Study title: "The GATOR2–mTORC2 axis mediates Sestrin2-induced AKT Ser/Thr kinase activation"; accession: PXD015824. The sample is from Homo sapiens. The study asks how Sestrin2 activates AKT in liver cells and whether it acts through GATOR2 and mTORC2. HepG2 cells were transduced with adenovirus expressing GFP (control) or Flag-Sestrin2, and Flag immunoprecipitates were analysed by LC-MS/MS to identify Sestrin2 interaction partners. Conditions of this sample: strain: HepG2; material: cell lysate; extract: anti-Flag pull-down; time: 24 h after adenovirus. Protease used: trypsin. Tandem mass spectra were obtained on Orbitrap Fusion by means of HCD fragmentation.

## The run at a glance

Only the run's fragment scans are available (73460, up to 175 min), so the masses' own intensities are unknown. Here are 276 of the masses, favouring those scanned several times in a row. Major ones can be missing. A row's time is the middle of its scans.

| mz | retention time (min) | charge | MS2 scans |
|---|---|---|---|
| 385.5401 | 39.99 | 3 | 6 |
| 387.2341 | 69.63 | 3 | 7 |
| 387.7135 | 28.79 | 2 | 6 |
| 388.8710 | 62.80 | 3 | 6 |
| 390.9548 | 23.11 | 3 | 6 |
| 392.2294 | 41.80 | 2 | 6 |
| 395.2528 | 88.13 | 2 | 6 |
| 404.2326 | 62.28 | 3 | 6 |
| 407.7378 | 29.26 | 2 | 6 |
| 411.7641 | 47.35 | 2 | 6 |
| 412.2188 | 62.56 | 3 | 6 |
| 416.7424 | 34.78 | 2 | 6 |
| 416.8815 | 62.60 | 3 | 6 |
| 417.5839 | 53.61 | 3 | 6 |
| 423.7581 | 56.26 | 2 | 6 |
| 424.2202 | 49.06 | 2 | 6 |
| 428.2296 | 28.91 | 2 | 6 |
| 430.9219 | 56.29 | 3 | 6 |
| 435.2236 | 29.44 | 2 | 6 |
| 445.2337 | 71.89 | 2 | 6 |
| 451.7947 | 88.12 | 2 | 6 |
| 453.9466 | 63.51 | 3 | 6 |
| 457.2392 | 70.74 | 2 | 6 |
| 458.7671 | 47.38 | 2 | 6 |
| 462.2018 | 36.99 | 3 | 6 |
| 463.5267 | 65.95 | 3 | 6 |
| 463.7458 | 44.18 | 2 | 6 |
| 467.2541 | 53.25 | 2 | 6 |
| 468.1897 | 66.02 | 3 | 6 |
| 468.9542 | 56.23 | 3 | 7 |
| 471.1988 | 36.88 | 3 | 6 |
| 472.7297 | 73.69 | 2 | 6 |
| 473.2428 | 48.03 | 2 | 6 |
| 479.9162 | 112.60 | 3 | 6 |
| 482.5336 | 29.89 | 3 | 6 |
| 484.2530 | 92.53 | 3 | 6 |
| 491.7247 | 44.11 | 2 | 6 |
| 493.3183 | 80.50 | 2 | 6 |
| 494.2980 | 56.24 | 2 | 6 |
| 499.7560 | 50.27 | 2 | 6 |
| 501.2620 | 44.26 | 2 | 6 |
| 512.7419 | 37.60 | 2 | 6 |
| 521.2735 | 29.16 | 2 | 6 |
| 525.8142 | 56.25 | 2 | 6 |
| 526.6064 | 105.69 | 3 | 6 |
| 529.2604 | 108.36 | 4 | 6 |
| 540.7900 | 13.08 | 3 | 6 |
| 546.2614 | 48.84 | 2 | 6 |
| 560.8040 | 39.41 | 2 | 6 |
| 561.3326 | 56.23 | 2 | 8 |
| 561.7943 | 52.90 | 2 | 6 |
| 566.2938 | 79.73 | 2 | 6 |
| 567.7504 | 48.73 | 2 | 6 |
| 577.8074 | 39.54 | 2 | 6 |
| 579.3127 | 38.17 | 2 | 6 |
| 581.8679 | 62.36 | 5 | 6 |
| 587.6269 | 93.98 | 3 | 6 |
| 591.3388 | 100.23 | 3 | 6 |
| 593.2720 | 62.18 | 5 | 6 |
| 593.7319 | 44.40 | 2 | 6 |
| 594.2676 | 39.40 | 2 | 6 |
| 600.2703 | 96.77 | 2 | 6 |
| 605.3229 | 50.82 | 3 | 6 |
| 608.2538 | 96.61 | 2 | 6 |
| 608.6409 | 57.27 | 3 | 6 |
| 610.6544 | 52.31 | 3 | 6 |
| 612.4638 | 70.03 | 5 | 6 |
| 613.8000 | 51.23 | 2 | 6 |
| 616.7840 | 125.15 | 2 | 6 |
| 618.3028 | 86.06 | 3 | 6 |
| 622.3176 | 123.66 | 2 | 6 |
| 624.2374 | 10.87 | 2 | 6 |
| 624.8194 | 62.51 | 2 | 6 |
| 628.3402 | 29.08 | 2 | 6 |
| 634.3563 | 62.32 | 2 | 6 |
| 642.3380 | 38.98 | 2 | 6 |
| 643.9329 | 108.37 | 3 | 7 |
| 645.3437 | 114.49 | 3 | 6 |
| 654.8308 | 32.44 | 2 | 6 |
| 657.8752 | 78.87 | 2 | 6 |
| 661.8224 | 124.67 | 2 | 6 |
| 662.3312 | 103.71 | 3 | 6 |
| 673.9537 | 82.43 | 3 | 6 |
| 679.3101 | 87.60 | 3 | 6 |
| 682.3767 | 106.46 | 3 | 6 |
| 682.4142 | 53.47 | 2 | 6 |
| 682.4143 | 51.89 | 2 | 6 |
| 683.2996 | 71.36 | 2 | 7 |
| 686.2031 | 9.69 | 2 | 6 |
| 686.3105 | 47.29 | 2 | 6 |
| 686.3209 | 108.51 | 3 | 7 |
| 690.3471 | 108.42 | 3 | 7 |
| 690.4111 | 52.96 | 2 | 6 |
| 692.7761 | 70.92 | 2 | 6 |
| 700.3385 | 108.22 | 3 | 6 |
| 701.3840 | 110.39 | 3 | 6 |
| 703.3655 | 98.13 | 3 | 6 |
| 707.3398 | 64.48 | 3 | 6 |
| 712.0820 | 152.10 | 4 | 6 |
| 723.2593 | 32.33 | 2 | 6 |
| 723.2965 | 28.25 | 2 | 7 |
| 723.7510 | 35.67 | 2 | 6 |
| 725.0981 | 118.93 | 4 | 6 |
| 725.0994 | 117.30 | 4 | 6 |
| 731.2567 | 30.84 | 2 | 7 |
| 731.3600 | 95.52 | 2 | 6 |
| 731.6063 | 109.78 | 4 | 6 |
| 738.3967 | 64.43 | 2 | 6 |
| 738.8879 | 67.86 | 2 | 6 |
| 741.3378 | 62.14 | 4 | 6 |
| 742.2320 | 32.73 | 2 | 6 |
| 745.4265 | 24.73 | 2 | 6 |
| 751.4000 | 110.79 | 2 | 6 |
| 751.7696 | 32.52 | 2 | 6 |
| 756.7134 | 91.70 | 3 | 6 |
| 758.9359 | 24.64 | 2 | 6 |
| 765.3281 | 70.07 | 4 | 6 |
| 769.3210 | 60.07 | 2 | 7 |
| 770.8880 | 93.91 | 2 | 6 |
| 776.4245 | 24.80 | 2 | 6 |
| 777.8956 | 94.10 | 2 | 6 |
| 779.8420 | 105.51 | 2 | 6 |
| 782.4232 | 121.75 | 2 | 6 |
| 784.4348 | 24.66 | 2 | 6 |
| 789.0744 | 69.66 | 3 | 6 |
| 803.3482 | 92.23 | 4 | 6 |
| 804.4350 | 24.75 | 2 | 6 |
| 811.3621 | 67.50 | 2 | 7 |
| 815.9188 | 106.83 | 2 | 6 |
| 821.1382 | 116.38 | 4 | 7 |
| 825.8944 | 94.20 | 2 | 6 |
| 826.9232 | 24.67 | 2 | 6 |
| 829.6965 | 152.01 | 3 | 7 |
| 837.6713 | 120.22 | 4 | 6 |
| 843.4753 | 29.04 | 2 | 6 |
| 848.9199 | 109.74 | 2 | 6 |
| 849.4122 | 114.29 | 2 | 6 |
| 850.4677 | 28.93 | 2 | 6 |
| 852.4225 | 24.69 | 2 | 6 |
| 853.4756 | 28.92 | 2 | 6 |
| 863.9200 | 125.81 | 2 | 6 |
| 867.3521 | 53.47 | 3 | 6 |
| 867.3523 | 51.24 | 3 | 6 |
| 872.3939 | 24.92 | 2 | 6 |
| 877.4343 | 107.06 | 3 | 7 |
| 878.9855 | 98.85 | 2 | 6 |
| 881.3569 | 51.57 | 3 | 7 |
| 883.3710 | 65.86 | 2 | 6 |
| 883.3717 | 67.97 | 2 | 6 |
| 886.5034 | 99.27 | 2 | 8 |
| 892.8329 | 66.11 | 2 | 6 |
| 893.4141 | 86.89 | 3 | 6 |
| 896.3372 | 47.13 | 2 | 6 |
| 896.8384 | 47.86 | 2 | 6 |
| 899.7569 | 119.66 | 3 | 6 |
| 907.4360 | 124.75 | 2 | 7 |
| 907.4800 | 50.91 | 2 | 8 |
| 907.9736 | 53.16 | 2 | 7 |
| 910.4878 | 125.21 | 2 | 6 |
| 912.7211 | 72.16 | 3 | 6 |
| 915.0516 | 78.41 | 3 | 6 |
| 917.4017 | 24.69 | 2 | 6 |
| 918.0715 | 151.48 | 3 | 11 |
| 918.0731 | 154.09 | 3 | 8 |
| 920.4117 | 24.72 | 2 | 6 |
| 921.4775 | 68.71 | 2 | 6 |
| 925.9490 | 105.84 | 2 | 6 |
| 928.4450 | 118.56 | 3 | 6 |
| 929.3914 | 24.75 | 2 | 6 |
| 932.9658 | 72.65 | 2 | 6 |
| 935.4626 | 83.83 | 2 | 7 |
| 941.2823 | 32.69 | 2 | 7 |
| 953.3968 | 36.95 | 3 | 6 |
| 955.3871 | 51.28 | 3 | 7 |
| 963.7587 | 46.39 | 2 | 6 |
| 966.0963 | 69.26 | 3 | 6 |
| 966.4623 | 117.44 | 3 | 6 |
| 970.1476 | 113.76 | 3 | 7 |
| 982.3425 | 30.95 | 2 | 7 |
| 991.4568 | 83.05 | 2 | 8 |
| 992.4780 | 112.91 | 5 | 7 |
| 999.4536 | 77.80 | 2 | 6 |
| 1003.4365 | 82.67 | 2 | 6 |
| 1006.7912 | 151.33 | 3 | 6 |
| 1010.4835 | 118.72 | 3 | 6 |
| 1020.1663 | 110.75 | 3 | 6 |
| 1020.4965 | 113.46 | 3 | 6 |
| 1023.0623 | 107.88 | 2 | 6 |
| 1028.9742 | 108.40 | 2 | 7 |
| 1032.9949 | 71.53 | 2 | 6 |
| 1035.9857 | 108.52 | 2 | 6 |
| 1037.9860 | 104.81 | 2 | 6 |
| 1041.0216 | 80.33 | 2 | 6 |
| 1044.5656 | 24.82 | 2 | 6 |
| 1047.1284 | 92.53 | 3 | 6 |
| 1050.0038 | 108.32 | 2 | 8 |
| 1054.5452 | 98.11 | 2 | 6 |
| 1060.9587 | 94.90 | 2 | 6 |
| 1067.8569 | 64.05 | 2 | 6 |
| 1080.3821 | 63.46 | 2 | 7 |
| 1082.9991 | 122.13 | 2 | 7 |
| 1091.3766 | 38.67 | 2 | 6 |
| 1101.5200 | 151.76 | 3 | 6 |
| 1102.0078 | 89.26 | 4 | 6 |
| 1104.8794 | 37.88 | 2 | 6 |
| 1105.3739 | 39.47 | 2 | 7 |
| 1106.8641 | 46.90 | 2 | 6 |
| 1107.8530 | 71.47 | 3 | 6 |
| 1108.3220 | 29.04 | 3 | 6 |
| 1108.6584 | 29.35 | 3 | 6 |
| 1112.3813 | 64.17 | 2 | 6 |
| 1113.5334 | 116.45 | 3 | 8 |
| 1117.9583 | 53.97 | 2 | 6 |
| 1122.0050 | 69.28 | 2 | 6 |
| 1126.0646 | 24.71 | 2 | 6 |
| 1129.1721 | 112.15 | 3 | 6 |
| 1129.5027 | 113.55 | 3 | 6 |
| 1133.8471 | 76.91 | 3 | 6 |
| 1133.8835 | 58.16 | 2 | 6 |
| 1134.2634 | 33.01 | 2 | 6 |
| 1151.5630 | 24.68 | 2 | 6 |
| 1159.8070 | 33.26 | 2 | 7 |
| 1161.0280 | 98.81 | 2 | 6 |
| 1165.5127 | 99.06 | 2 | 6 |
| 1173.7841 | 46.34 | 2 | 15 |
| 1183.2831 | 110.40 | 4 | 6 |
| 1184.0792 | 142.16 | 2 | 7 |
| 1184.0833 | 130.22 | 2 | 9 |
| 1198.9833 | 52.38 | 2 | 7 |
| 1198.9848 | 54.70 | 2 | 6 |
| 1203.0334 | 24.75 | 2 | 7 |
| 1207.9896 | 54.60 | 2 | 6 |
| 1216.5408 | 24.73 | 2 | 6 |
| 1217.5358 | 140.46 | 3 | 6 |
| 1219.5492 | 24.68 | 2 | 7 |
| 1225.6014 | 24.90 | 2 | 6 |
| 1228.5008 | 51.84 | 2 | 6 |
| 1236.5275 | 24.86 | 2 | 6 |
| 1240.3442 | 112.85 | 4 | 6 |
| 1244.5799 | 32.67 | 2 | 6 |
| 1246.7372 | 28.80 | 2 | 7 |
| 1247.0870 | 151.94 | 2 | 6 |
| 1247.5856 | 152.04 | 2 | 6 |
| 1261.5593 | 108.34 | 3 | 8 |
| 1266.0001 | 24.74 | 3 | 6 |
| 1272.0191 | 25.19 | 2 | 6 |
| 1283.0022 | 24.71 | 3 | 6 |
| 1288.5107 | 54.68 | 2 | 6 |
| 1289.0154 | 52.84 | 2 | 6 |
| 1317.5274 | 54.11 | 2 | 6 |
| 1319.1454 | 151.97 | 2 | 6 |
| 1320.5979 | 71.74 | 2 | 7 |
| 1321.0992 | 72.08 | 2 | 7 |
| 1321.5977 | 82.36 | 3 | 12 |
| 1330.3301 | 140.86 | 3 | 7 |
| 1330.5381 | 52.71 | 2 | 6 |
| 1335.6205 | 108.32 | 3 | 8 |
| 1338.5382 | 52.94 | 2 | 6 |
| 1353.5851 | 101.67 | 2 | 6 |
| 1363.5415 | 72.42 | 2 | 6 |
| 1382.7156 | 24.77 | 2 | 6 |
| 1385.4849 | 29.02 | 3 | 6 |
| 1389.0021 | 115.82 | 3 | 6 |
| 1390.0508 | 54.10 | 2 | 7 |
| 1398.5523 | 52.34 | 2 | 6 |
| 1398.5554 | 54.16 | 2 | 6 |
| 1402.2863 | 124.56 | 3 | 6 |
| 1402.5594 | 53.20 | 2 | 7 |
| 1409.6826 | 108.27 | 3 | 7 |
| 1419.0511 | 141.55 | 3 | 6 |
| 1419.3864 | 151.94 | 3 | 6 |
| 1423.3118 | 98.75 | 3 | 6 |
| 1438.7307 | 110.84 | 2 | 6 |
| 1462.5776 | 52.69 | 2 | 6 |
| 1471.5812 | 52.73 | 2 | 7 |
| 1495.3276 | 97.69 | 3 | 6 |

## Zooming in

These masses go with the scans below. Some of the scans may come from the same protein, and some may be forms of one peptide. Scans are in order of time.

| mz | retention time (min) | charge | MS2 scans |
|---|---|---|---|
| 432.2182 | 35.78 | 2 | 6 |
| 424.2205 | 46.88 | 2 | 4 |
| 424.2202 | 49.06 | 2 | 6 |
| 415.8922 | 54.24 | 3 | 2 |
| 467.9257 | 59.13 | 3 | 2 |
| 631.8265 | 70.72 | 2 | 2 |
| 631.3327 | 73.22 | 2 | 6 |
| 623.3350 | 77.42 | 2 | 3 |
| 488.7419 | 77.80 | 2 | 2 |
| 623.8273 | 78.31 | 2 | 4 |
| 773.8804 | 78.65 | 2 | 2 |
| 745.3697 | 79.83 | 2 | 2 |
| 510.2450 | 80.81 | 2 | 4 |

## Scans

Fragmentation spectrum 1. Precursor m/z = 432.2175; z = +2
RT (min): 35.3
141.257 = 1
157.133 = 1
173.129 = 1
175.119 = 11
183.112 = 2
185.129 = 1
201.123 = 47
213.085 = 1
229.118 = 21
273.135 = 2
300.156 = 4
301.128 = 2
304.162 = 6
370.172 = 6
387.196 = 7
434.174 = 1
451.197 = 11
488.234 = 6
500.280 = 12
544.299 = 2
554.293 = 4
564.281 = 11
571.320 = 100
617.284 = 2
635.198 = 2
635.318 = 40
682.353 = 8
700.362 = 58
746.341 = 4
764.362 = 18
Ions assigned:
571.320,y5-CH4SO
700.362,y6-CH4SO
201.123,a2
635.318,y5
229.118,b2
764.362,y6
500.280,y4-CH4SO
175.119,y1
451.197,y3
564.281,y4
387.196,y3-CH4SO
304.162,y2
300.156,b3
434.174,y3-NH3
157.133,internal AL-CO
185.129,internal AL
Possible sequences:
1. VEALM(+15.99)ER	confident
From: Sestrin-2 (SESN2, P58004)

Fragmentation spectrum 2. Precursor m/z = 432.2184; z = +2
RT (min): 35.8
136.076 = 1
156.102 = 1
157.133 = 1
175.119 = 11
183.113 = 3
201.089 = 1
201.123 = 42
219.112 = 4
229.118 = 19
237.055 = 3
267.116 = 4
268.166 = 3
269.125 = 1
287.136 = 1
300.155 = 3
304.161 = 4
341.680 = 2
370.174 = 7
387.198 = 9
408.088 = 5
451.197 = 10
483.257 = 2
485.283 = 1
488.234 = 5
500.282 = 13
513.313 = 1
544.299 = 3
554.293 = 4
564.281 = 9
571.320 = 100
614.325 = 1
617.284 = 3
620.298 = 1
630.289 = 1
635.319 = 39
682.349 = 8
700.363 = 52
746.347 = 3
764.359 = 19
The same precursor as scan 1 and at about the same time. The peaks in common include scan 1's b2, b3, y1, y2, y3, y4, y5 and y6.
Ions assigned:
571.320,y5-CH4SO
700.363,y6-CH4SO
201.123,a2
635.319,y5
229.118,b2
764.359,y6
500.282,y4-CH4SO
175.119,y1
451.197,y3
564.281,y4
387.198,y3-CH4SO
304.161,y2
746.347,y6-H2O
300.155,b3
287.136,y2-NH3
Possible sequences:
1. VEALM(+15.99)ER	confident
From: Sestrin-2 (SESN2, P58004)

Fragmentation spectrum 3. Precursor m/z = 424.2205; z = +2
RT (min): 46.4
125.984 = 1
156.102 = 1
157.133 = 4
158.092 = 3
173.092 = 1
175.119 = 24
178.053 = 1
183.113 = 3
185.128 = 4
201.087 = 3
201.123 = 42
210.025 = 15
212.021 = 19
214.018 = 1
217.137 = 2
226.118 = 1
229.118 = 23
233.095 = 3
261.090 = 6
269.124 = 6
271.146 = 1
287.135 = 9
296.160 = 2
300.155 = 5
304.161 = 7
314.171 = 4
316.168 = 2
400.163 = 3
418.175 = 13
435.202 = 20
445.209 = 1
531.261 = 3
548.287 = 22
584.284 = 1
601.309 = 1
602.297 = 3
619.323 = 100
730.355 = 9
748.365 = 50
Compared with scan 1, the neutral mass is about 15.99 Da lighter. The peaks in common include that scan's b2, b3, y1 and y2. Moved by the same mass: that scan's y3 to 435.202, y4 to 548.287, y5 to 619.323, y6 to 748.365.
Ions assigned:
619.323,y5
748.365,y6
201.123,a2
175.119,y1
229.118,b2
548.287,y4
435.202,y3
418.175,y3-NH3
730.355,y6-H2O
287.135,y2-NH3
304.161,y2
261.090,internal ME
300.155,b3
185.128,internal AL
314.171,internal EAL
157.133,internal AL-CO
531.261,y4-NH3
602.297,y5-NH3
201.087,internal EA
158.092,y1-NH3
233.095,internal ME-CO
316.168,internal ALM
296.160,internal EAL-H2O
601.309,y5-H2O
173.092,internal EA-CO
445.209,internal EALM
Possible sequences:
1. VEALMER	confident
From: Sestrin-2 (SESN2, P58004)

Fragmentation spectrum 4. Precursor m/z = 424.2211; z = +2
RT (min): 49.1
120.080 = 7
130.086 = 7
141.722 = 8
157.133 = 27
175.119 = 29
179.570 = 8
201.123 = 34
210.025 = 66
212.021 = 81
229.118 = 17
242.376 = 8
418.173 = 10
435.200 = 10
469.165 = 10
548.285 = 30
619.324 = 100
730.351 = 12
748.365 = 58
The same precursor as scan 3, but 3 min later. Recurring here: that scan's b2, y1, y3, y4, y5 and y6.
Ions assigned:
619.324,y5
748.365,y6
201.123,a2
548.285,y4
175.119,y1
229.118,b2
730.351,y6-H2O
435.200,y3
418.173,y3-NH3
Possible sequences:
1. VEALMER	confident
From: Sestrin-2 (SESN2, P58004)

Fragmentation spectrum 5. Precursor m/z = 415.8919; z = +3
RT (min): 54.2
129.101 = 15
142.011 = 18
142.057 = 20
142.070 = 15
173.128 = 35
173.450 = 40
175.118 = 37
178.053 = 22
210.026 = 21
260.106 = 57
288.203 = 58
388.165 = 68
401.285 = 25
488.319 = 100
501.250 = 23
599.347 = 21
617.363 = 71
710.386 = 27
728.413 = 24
Ions assigned:
488.319,y4
617.363,y5
388.165,b3
288.203,y2
260.106,b2
175.118,y1
401.285,y3
501.250,b4
599.347,y5-H2O
Possible sequences:
1. MQQLQESLLR	confident
From: Sestrin-2 (SESN2, P58004)

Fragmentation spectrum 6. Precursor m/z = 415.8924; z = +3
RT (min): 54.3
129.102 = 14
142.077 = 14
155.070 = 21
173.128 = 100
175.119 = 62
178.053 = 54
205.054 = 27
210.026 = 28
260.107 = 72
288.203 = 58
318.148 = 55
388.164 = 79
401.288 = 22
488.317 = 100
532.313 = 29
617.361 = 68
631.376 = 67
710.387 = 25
The same precursor as scan 5 and at about the same time. The peaks in common include scan 5's b2, b3, y1, y2, y3, y4 and y5.
Ions assigned:
488.317,y4
388.164,b3
260.107,b2
617.361,y5
175.119,y1
288.203,y2
401.288,y3
Possible sequences:
1. MQQLQESLLR	confident
From: Sestrin-2 (SESN2, P58004)

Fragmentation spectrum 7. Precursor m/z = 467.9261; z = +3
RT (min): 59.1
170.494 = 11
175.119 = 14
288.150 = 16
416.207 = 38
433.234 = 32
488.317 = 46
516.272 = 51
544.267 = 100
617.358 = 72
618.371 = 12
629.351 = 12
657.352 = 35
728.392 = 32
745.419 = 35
Against scan 6, this peptide measures about 156.10 Da heavier. Shared peaks include scan 6's y1, y4 and y5. Shifted by that mass: that scan's b2 to 416.207 (b3 here), b3 to 544.267 (b4 here).
Ions assigned:
544.267,b4
617.358,y5
516.272,a4
488.317,y4
416.207,b3
745.419,y6
657.352,b5
728.392,y6-NH3
288.150,b2
175.119,y1
629.351,a5
Possible sequences:
1. RMQQLQESLLR	confident
From: Sestrin-2 (SESN2, P58004)

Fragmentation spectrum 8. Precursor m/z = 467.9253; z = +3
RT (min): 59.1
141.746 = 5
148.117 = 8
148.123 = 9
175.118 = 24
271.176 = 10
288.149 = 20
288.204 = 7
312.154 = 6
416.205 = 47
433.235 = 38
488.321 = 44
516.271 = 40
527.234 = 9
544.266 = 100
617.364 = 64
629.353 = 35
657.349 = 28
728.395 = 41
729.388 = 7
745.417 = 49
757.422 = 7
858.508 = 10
The same precursor as scan 7 and at about the same time. Shared peaks include that scan's b2, b3, b4, b5, y1, y4, y5 and y6.
Ions assigned:
544.266,b4
617.364,y5
745.417,y6
416.205,b3
488.321,y4
728.395,y6-NH3
516.271,a4
629.353,a5
657.349,b5
175.118,y1
288.149,b2
858.508,y7
271.176,y2-NH3
527.234,b4-NH3
288.204,y2
Possible sequences:
1. RMQQLQESLLR	confident
From: Sestrin-2 (SESN2, P58004)

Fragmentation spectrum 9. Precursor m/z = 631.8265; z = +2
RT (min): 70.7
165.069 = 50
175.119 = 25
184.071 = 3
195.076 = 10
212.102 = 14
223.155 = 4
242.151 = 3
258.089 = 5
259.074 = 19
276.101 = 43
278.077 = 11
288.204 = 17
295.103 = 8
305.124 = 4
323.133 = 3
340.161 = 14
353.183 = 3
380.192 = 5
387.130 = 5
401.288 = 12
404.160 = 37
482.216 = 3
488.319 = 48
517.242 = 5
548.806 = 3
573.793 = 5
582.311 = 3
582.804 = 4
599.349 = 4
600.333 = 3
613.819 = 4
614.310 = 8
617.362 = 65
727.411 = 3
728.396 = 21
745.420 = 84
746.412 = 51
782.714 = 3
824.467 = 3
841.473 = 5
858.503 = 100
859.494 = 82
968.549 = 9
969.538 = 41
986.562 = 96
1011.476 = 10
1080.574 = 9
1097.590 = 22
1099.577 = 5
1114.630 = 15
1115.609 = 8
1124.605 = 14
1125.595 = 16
Ions assigned:
858.503,y7
986.562,y8
745.420,y6
617.362,y5
488.319,y4
276.101,b2
969.538,y8-NH3
404.160,b3
175.119,y1
1097.590,y9-NH3
728.396,y6-NH3
259.074,b2-NH3
288.204,y2
1114.630,y9
212.102,b2-CH4SO
340.161,b3-CH4SO
401.288,y3
968.549,y8-H2O
258.089,b2-H2O
517.242,b4
841.473,y7-NH3
387.130,b3-NH3
599.349,y5-H2O
727.411,y6-H2O
548.806,y9-H2O 2+
242.151,internal QL
600.333,y5-NH3
Possible sequences:
1. M(+15.99)QQLQESLLR at M+1	fairly confident
From: Sestrin-2 (SESN2, P58004)

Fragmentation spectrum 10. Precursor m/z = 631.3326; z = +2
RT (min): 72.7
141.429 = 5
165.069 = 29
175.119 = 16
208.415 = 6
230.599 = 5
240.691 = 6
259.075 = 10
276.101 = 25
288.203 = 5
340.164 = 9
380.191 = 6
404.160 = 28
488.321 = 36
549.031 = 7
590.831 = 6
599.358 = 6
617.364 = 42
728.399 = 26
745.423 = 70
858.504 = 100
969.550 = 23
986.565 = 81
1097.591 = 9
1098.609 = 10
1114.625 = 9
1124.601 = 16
Relative to scan 6, this peptide measures about 16.00 Da heavier. Shared peaks include that scan's y1, y2, y4 and y5. Shifted by that mass: scan 6's b2 to 276.101, b3 to 404.160.
Ions assigned:
858.504,y7
986.565,y8
745.423,y6
617.364,y5
488.321,y4
404.160,b3
728.399,y6-NH3
276.101,b2
175.119,y1
259.075,b2-NH3
1097.591,y9-NH3
340.164,b3-CH4SO
1114.625,y9
599.358,y5-H2O
288.203,y2
Possible sequences:
1. M(+15.99)QQLQESLLR	confident
From: Sestrin-2 (SESN2, P58004)

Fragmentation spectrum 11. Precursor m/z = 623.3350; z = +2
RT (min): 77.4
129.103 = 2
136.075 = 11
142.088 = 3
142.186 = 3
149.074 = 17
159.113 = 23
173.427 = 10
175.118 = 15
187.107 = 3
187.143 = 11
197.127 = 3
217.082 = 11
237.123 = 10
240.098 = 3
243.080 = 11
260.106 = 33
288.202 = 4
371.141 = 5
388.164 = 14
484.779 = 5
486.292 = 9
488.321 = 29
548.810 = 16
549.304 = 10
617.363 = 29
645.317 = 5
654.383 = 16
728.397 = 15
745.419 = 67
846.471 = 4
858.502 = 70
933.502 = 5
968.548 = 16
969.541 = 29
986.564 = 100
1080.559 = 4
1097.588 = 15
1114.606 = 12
The same neutral mass as scan 6, in a different charge state, but 23 min later. The peaks in common include scan 6's b2, b3, y1, y2, y4 and y5.
Ions assigned:
986.564,y8
858.502,y7
745.419,y6
260.106,b2
617.363,y5
969.541,y8-NH3
488.321,y4
968.548,y8-H2O
548.810,y9-H2O 2+
1097.588,y9-NH3
175.118,y1
728.397,y6-NH3
388.164,b3
1114.606,y9
243.080,b2-NH3
217.082,internal ES
549.304,y9-NH3 2+
371.141,b3-NH3
484.779,y8-H2O 2+
288.202,y2
Possible sequences:
1. MQQLQESLLR	confident
From: Sestrin-2 (SESN2, P58004)

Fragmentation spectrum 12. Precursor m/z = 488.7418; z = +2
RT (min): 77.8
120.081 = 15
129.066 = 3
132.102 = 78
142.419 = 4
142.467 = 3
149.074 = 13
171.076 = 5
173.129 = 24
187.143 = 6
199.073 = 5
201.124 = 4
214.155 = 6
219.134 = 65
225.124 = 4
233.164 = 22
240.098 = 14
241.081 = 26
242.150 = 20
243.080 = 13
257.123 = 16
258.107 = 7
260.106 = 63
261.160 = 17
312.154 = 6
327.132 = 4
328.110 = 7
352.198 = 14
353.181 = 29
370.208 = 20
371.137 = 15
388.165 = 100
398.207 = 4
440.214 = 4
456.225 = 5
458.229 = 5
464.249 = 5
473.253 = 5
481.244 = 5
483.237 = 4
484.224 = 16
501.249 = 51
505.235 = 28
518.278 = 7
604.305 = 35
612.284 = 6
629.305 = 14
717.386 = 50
Against scan 5, this peptide measures about 269.18 Da lighter. The peaks in common include that scan's b2, b3 and b4. Moved by the same mass: scan 5's y3 to 132.102 (y1 here), y4 to 219.134 (y2 here).
Ions assigned:
388.165,b3
132.102,y1
219.134,y2
260.106,b2
501.249,b4
242.150,internal QL
370.208,internal QQL
484.224,b4-NH3
257.123,internal QQ
371.137,b3-NH3
629.305,b5
240.098,internal QE-H2O
243.080,b2-NH3
258.107,internal QE
214.155,internal QL-CO
612.284,b5-NH3
473.253,a4
458.229,y4-H2O
483.237,b4-H2O
201.124,y2-H2O
Possible sequences:
1. MQQLQESL	confident
From: Sestrin-2 (SESN2, P58004)

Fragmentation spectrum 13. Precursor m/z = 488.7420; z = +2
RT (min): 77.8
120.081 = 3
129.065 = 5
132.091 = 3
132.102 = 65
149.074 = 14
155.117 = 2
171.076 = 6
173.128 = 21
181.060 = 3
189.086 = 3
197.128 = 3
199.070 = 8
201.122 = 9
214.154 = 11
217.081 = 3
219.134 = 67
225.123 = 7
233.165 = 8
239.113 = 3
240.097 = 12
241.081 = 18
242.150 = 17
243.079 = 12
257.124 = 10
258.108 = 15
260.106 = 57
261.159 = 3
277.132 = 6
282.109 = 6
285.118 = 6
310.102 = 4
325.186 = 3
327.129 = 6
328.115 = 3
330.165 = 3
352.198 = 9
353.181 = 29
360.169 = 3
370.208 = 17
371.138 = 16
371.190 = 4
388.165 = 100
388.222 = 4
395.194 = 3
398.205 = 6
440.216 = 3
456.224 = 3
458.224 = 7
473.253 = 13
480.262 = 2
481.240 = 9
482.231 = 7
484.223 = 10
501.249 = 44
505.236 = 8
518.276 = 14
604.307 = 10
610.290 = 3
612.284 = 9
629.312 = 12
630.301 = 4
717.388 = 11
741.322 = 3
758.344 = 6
The same precursor as scan 12 and at about the same time. Shared peaks include that scan's b2, b3, b4, b5, y1 and y2.
Ions assigned:
388.165,b3
219.134,y2
132.102,y1
260.106,b2
501.249,b4
353.181,internal LQE-H2O
370.208,internal QQL
242.150,internal QL
371.138,b3-NH3
258.108,internal QE
473.253,a4
240.097,internal QE-H2O
243.079,b2-NH3
629.312,b5
214.154,internal QL-CO
257.124,internal QQ
484.223,b4-NH3
201.122,y2-H2O
612.284,b5-NH3
199.070,internal ES-H2O
458.224,y4-H2O
758.344,b6
371.190,internal LQE
330.165,y3-H2O
189.086,internal ES-CO
217.081,internal ES
360.169,a3
741.322,b6-NH3
Possible sequences:
1. MQQLQESL	confident
From: Sestrin-2 (SESN2, P58004)

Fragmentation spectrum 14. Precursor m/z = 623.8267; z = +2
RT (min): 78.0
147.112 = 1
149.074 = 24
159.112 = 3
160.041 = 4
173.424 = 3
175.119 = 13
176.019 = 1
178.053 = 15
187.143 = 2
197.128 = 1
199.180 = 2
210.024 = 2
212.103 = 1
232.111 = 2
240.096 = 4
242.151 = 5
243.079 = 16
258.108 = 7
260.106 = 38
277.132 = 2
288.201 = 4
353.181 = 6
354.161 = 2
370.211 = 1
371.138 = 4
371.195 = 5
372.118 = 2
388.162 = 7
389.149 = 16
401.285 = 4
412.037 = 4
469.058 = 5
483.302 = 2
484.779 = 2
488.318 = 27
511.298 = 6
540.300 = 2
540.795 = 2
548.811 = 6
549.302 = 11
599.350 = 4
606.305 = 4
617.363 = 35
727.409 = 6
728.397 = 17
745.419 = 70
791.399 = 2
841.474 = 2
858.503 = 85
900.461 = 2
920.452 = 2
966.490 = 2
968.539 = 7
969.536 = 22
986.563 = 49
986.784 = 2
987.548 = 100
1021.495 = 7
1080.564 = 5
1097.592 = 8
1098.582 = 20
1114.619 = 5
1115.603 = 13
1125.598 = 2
Compared with scan 11, this peptide measures about 0.98 Da heavier. The peaks in common include that scan's b2, y1, y2, y4, y5, y6 and y7. Shifted by that mass: scan 11's b3 to 389.149, y8 to 987.548, y9 to 1115.603.
Ions assigned:
987.548,y8
858.503,y7
745.419,y6
260.106,b2
617.363,y5
488.318,y4
969.536,y8-H2O
1098.582,y9-NH3
728.397,y6-NH3
243.079,b2-NH3
389.149,b3
1115.603,y9
175.119,y1
549.302,y9-H2O 2+
1097.592,y9-H2O
258.108,internal QQ(+0.98)
727.409,y6-H2O
371.195,internal QQ(+0.98)L
242.151,internal LQ
288.201,y2
599.350,y5-H2O
371.138,b3-H2O
401.285,y3
232.111,a2
841.474,y7-NH3
372.118,b3-NH3
Possible sequences:
1. MQQ(+0.98)LQESLLR	confident
From: Sestrin-2 (SESN2, P58004)

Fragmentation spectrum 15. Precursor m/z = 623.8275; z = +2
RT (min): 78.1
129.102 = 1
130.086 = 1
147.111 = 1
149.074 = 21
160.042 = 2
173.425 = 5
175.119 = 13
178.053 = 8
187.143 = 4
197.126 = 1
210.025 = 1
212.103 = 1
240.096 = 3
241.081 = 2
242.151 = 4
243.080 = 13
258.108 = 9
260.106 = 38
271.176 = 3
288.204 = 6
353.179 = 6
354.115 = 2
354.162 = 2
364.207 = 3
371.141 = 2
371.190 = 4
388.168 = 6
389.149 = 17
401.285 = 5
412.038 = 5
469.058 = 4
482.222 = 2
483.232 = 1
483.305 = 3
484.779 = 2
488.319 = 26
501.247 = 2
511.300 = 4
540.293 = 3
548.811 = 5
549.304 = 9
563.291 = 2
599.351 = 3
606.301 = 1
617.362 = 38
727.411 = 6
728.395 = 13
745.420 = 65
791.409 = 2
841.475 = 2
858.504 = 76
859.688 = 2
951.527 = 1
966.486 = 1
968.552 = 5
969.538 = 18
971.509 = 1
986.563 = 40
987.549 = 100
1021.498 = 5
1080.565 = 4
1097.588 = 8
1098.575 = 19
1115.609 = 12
Same precursor as scan 14 and at about the same time. Recurring here: that scan's y2, y3, y4, y5, y6, y7, y8 and y9.
Ions assigned:
987.549,y8
858.504,y7
745.420,y6
260.106,b2
617.362,y5
488.319,y4
1098.575,y9-NH3
969.538,y8-H2O
389.149,b3
243.080,b2-NH3
728.395,y6-NH3
175.119,y1
1115.609,y9
549.304,y9-H2O 2+
258.108,internal QQ(+0.98)
1097.588,y9-H2O
288.204,y2
727.411,y6-H2O
401.285,y3
242.151,internal LQ
371.190,internal QQ(+0.98)L
599.351,y5-H2O
364.207,y6-H2O 2+
271.176,y2-NH3
371.141,b3-H2O
841.475,y7-NH3
Possible sequences:
1. MQQ(+0.98)LQESLLR	confident
From: Sestrin-2 (SESN2, P58004)

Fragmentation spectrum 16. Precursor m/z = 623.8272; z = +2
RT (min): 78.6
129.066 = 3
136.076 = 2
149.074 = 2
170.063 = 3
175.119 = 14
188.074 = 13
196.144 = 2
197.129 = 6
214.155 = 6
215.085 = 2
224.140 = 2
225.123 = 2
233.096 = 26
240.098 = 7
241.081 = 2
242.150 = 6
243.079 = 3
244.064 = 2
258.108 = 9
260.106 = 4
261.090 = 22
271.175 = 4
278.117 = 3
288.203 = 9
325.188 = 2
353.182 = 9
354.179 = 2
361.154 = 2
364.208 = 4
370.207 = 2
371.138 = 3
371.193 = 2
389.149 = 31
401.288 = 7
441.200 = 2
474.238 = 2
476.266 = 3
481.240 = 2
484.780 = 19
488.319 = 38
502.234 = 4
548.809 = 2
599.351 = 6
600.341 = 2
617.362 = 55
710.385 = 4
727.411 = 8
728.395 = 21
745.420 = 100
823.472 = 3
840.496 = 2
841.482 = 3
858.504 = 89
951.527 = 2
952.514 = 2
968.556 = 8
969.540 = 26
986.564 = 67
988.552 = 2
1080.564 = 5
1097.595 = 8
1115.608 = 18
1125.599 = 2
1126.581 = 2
The same precursor as scan 15. A modification may sit on another residue here, which would move the fragments between the two sites. The peaks in common include that scan's y1, y2, y3, y4, y5, y6, y7 and y9.
Ions assigned:
745.420,y6
858.504,y7
986.564,y8
617.362,y5
488.319,y4
389.149,b3
969.540,y8-NH3
233.096,a2
261.090,b2
728.395,y6-NH3
484.780,y8-H2O 2+
1115.608,y9
175.119,y1
288.203,y2
258.108,internal Q(+0.98)Q
727.411,y6-H2O
968.556,y8-H2O
1097.595,y9-H2O
401.288,y3
242.150,internal QL
214.155,internal QL-CO
599.351,y5-H2O
502.234,b4
364.208,y6-H2O 2+
271.175,y2-NH3
841.482,y7-NH3
371.138,b3-H2O
243.079,b2-H2O
371.193,internal Q(+0.98)QL
370.207,internal QLQ
600.341,y5-NH3
361.154,a3
840.496,y7-H2O
474.238,a4
244.064,b2-NH3
Possible sequences:
1. MQ(+0.98)QLQESLLR	confident
From: Sestrin-2 (SESN2, P58004)

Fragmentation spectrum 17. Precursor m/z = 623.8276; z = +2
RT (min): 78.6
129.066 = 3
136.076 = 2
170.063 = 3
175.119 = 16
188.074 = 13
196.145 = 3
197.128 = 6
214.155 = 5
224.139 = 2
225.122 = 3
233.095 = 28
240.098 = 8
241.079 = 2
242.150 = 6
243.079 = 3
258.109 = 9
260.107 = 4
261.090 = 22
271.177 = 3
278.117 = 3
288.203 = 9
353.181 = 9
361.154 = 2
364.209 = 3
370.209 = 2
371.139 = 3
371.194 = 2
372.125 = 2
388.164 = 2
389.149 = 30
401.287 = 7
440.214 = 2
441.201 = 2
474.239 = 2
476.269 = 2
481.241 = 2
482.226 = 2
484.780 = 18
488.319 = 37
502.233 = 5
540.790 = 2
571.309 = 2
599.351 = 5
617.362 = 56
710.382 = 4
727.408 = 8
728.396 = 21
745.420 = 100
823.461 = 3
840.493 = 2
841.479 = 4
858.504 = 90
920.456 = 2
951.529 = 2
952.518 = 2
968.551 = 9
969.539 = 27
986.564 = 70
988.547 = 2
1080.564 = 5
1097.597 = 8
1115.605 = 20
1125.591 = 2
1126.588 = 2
Same precursor as scan 15. A modification may sit on another residue here, which would move the fragments between the two sites. The peaks in common include that scan's y1, y2, y3, y4, y5, y6, y7 and y9.
Ions assigned:
745.420,y6
858.504,y7
986.564,y8
617.362,y5
488.319,y4
389.149,b3
233.095,a2
969.539,y8-NH3
261.090,b2
728.396,y6-NH3
1115.605,y9
484.780,y8-H2O 2+
175.119,y1
968.551,y8-H2O
288.203,y2
258.109,internal Q(+0.98)Q
727.408,y6-H2O
1097.597,y9-H2O
401.287,y3
242.150,internal QL
599.351,y5-H2O
214.155,internal QL-CO
502.233,b4
841.479,y7-NH3
271.177,y2-NH3
364.209,y6-H2O 2+
243.079,b2-H2O
371.139,b3-H2O
361.154,a3
370.209,internal QLQ
371.194,internal Q(+0.98)QL
840.493,y7-H2O
372.125,b3-NH3
474.239,a4
Possible sequences:
1. MQ(+0.98)QLQESLLR	confident
From: Sestrin-2 (SESN2, P58004)

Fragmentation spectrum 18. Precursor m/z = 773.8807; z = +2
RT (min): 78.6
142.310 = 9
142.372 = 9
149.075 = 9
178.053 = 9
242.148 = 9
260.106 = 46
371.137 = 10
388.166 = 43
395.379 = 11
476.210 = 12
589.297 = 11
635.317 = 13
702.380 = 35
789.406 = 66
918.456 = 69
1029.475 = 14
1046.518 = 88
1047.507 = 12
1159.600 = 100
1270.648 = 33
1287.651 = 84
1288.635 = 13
Relative to scan 11, the neutral mass is about 301.09 Da heavier. Recurring here: that scan's b2 and b3. Moved by the same mass: that scan's y1 to 476.210 (y4 here), y2 to 589.297 (y5 here), y4 to 789.406 (y7 here), y5 to 918.456 (y8 here), y6 to 1046.518 (y9 here).
Ions assigned:
1159.600,y10
1046.518,y9
1287.651,y11
918.456,y8
789.406,y7
260.106,b2
388.166,b3
702.380,y6
1270.648,y11-NH3
1029.475,y9-NH3
635.317,y11-H2O 2+
476.210,y4
589.297,y5
371.137,b3-NH3
Possible sequences:
1. MQQLQESLLRDEG	confident
From: Sestrin-2 (SESN2, P58004)

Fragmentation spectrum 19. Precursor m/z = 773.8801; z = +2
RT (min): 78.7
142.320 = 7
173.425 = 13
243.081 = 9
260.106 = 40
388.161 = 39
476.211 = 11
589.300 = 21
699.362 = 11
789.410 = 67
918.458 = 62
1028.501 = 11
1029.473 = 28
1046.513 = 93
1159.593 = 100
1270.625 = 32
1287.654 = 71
Same precursor as scan 18 and at about the same time. Shared peaks include that scan's b3, y4, y5, y7, y8, y9, y10 and y11.
Ions assigned:
1159.593,y10
1046.513,y9
1287.654,y11
789.410,y7
918.458,y8
260.106,b2
388.161,b3
1270.625,y11-NH3
1029.473,y9-NH3
589.300,y5
1028.501,y9-H2O
699.362,y12-H2O 2+
476.211,y4
243.081,b2-NH3
Possible sequences:
1. MQQLQESLLRDEG	confident
From: Sestrin-2 (SESN2, P58004)

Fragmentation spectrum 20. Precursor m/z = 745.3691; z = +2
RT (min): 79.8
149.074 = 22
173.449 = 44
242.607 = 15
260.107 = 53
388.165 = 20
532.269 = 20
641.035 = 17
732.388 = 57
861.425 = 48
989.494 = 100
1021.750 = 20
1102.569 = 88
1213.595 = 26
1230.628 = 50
Compared with scan 19, the neutral mass is about 57.02 Da lighter. Shared peaks include that scan's b2 and b3. Moved by the same mass: that scan's y5 to 532.269 (y4 here), y7 to 732.388 (y6 here), y8 to 861.425 (y7 here), y9 to 989.494 (y8 here), y10 to 1102.569 (y9 here).
Ions assigned:
989.494,y8
1102.569,y9
732.388,y6
260.107,b2
1230.628,y10
861.425,y7
1213.595,y10-NH3
532.269,y4
388.165,b3
Possible sequences:
1. MQQLQESLLRDE	confident
From: Sestrin-2 (SESN2, P58004)

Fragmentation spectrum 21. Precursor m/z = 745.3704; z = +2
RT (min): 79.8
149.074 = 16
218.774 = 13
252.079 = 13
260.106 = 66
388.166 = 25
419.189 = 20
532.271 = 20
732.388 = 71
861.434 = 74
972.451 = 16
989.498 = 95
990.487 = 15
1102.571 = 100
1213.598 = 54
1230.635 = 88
The same precursor as scan 20 and at about the same time. Shared peaks include scan 20's b2, b3, y4, y6, y7, y8, y9 and y10.
Ions assigned:
1102.571,y9
989.498,y8
1230.635,y10
861.434,y7
732.388,y6
260.106,b2
1213.598,y10-NH3
388.166,b3
419.189,y3
532.271,y4
972.451,y8-NH3
Possible sequences:
1. MQQLQESLLRDE	confident
From: Sestrin-2 (SESN2, P58004)

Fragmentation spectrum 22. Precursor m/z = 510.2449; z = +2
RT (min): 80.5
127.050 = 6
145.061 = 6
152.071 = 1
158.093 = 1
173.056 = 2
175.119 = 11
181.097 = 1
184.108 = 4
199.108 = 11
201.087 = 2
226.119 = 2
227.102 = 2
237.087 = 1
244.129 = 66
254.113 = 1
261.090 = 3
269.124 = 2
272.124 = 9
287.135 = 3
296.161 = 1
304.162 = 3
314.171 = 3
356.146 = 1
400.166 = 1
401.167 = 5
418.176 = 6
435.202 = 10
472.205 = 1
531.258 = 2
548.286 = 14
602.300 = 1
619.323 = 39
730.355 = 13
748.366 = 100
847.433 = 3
Compared with scan 4, this peptide measures about 172.05 Da heavier. The peaks in common include that scan's y1, y3, y4, y5 and y6. Moved by the same mass: that scan's b2 to 401.167 (b3 here).
Ions assigned:
748.366,y6
244.129,a2
619.323,y5
548.286,y4
730.355,y6-H2O
175.119,y1
435.202,y3
272.124,b2
145.061,a1
418.176,y3-NH3
401.167,b3
314.171,internal EAL
287.135,y2-NH3
847.433,y7
304.162,y2
261.090,internal ME
531.258,y4-NH3
201.087,internal EA
173.056,b1
472.205,b4
296.161,internal EAL-H2O
602.300,y5-NH3
254.113,b2-H2O
158.093,y1-NH3
Possible sequences:
1. (+57.02)-DVEALMER	fairly confident
From: Sestrin-2 (SESN2, P58004)

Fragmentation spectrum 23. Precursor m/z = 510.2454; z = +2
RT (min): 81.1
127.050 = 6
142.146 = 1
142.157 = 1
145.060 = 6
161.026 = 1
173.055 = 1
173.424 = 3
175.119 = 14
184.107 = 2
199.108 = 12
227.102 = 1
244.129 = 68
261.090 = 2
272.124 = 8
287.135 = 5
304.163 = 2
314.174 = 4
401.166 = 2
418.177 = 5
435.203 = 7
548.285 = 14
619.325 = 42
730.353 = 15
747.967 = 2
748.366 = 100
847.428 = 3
The same precursor as scan 22. Recurring here: that scan's b3, y1, y2, y3, y4, y5, y6 and y7.
Ions assigned:
748.366,y6
244.129,a2
619.325,y5
730.353,y6-H2O
175.119,y1
548.285,y4
272.124,b2
435.203,y3
145.060,a1
418.177,y3-NH3
287.135,y2-NH3
847.428,y7
261.090,internal ME
401.166,b3
304.163,y2
173.055,b1
Possible sequences:
1. (+57.02)-DVEALMER	fairly confident
From: Sestrin-2 (SESN2, P58004)

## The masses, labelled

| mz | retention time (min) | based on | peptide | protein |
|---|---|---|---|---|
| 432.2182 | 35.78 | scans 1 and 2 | VEALM(+15.99)ER | SESN2 |
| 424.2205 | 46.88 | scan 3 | VEALMER | SESN2 |
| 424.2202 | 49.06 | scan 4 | VEALMER | SESN2 |
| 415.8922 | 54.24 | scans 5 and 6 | MQQLQESLLR | SESN2 |
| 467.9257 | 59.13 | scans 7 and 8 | RMQQLQESLLR | SESN2 |
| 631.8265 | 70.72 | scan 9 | M(+15.99)QQLQESLLR at M+1 | SESN2 |
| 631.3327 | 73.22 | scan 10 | M(+15.99)QQLQESLLR | SESN2 |
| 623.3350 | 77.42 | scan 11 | MQQLQESLLR | SESN2 |
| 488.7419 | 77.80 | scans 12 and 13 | MQQLQESL | SESN2 |
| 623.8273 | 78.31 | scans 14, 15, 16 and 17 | MQ(+0.98)QLQESLLR | SESN2 |
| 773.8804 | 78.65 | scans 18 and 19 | MQQLQESLLRDEG | SESN2 |
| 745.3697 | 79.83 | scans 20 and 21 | MQQLQESLLRDE | SESN2 |
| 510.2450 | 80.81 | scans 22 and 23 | (+57.02)-DVEALMER | SESN2 |

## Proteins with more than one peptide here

- Scans 1, 2, 3, 4, 5, 6, 7, 8, 9, 10, 11, 12, 13, 14, 15, 16, 17, 18, 19, 20, 21, 22 and 23: 7 peptides of Sestrin-2 (SESN2, P58004). These scans cover residues 257-277 of its 480 residues.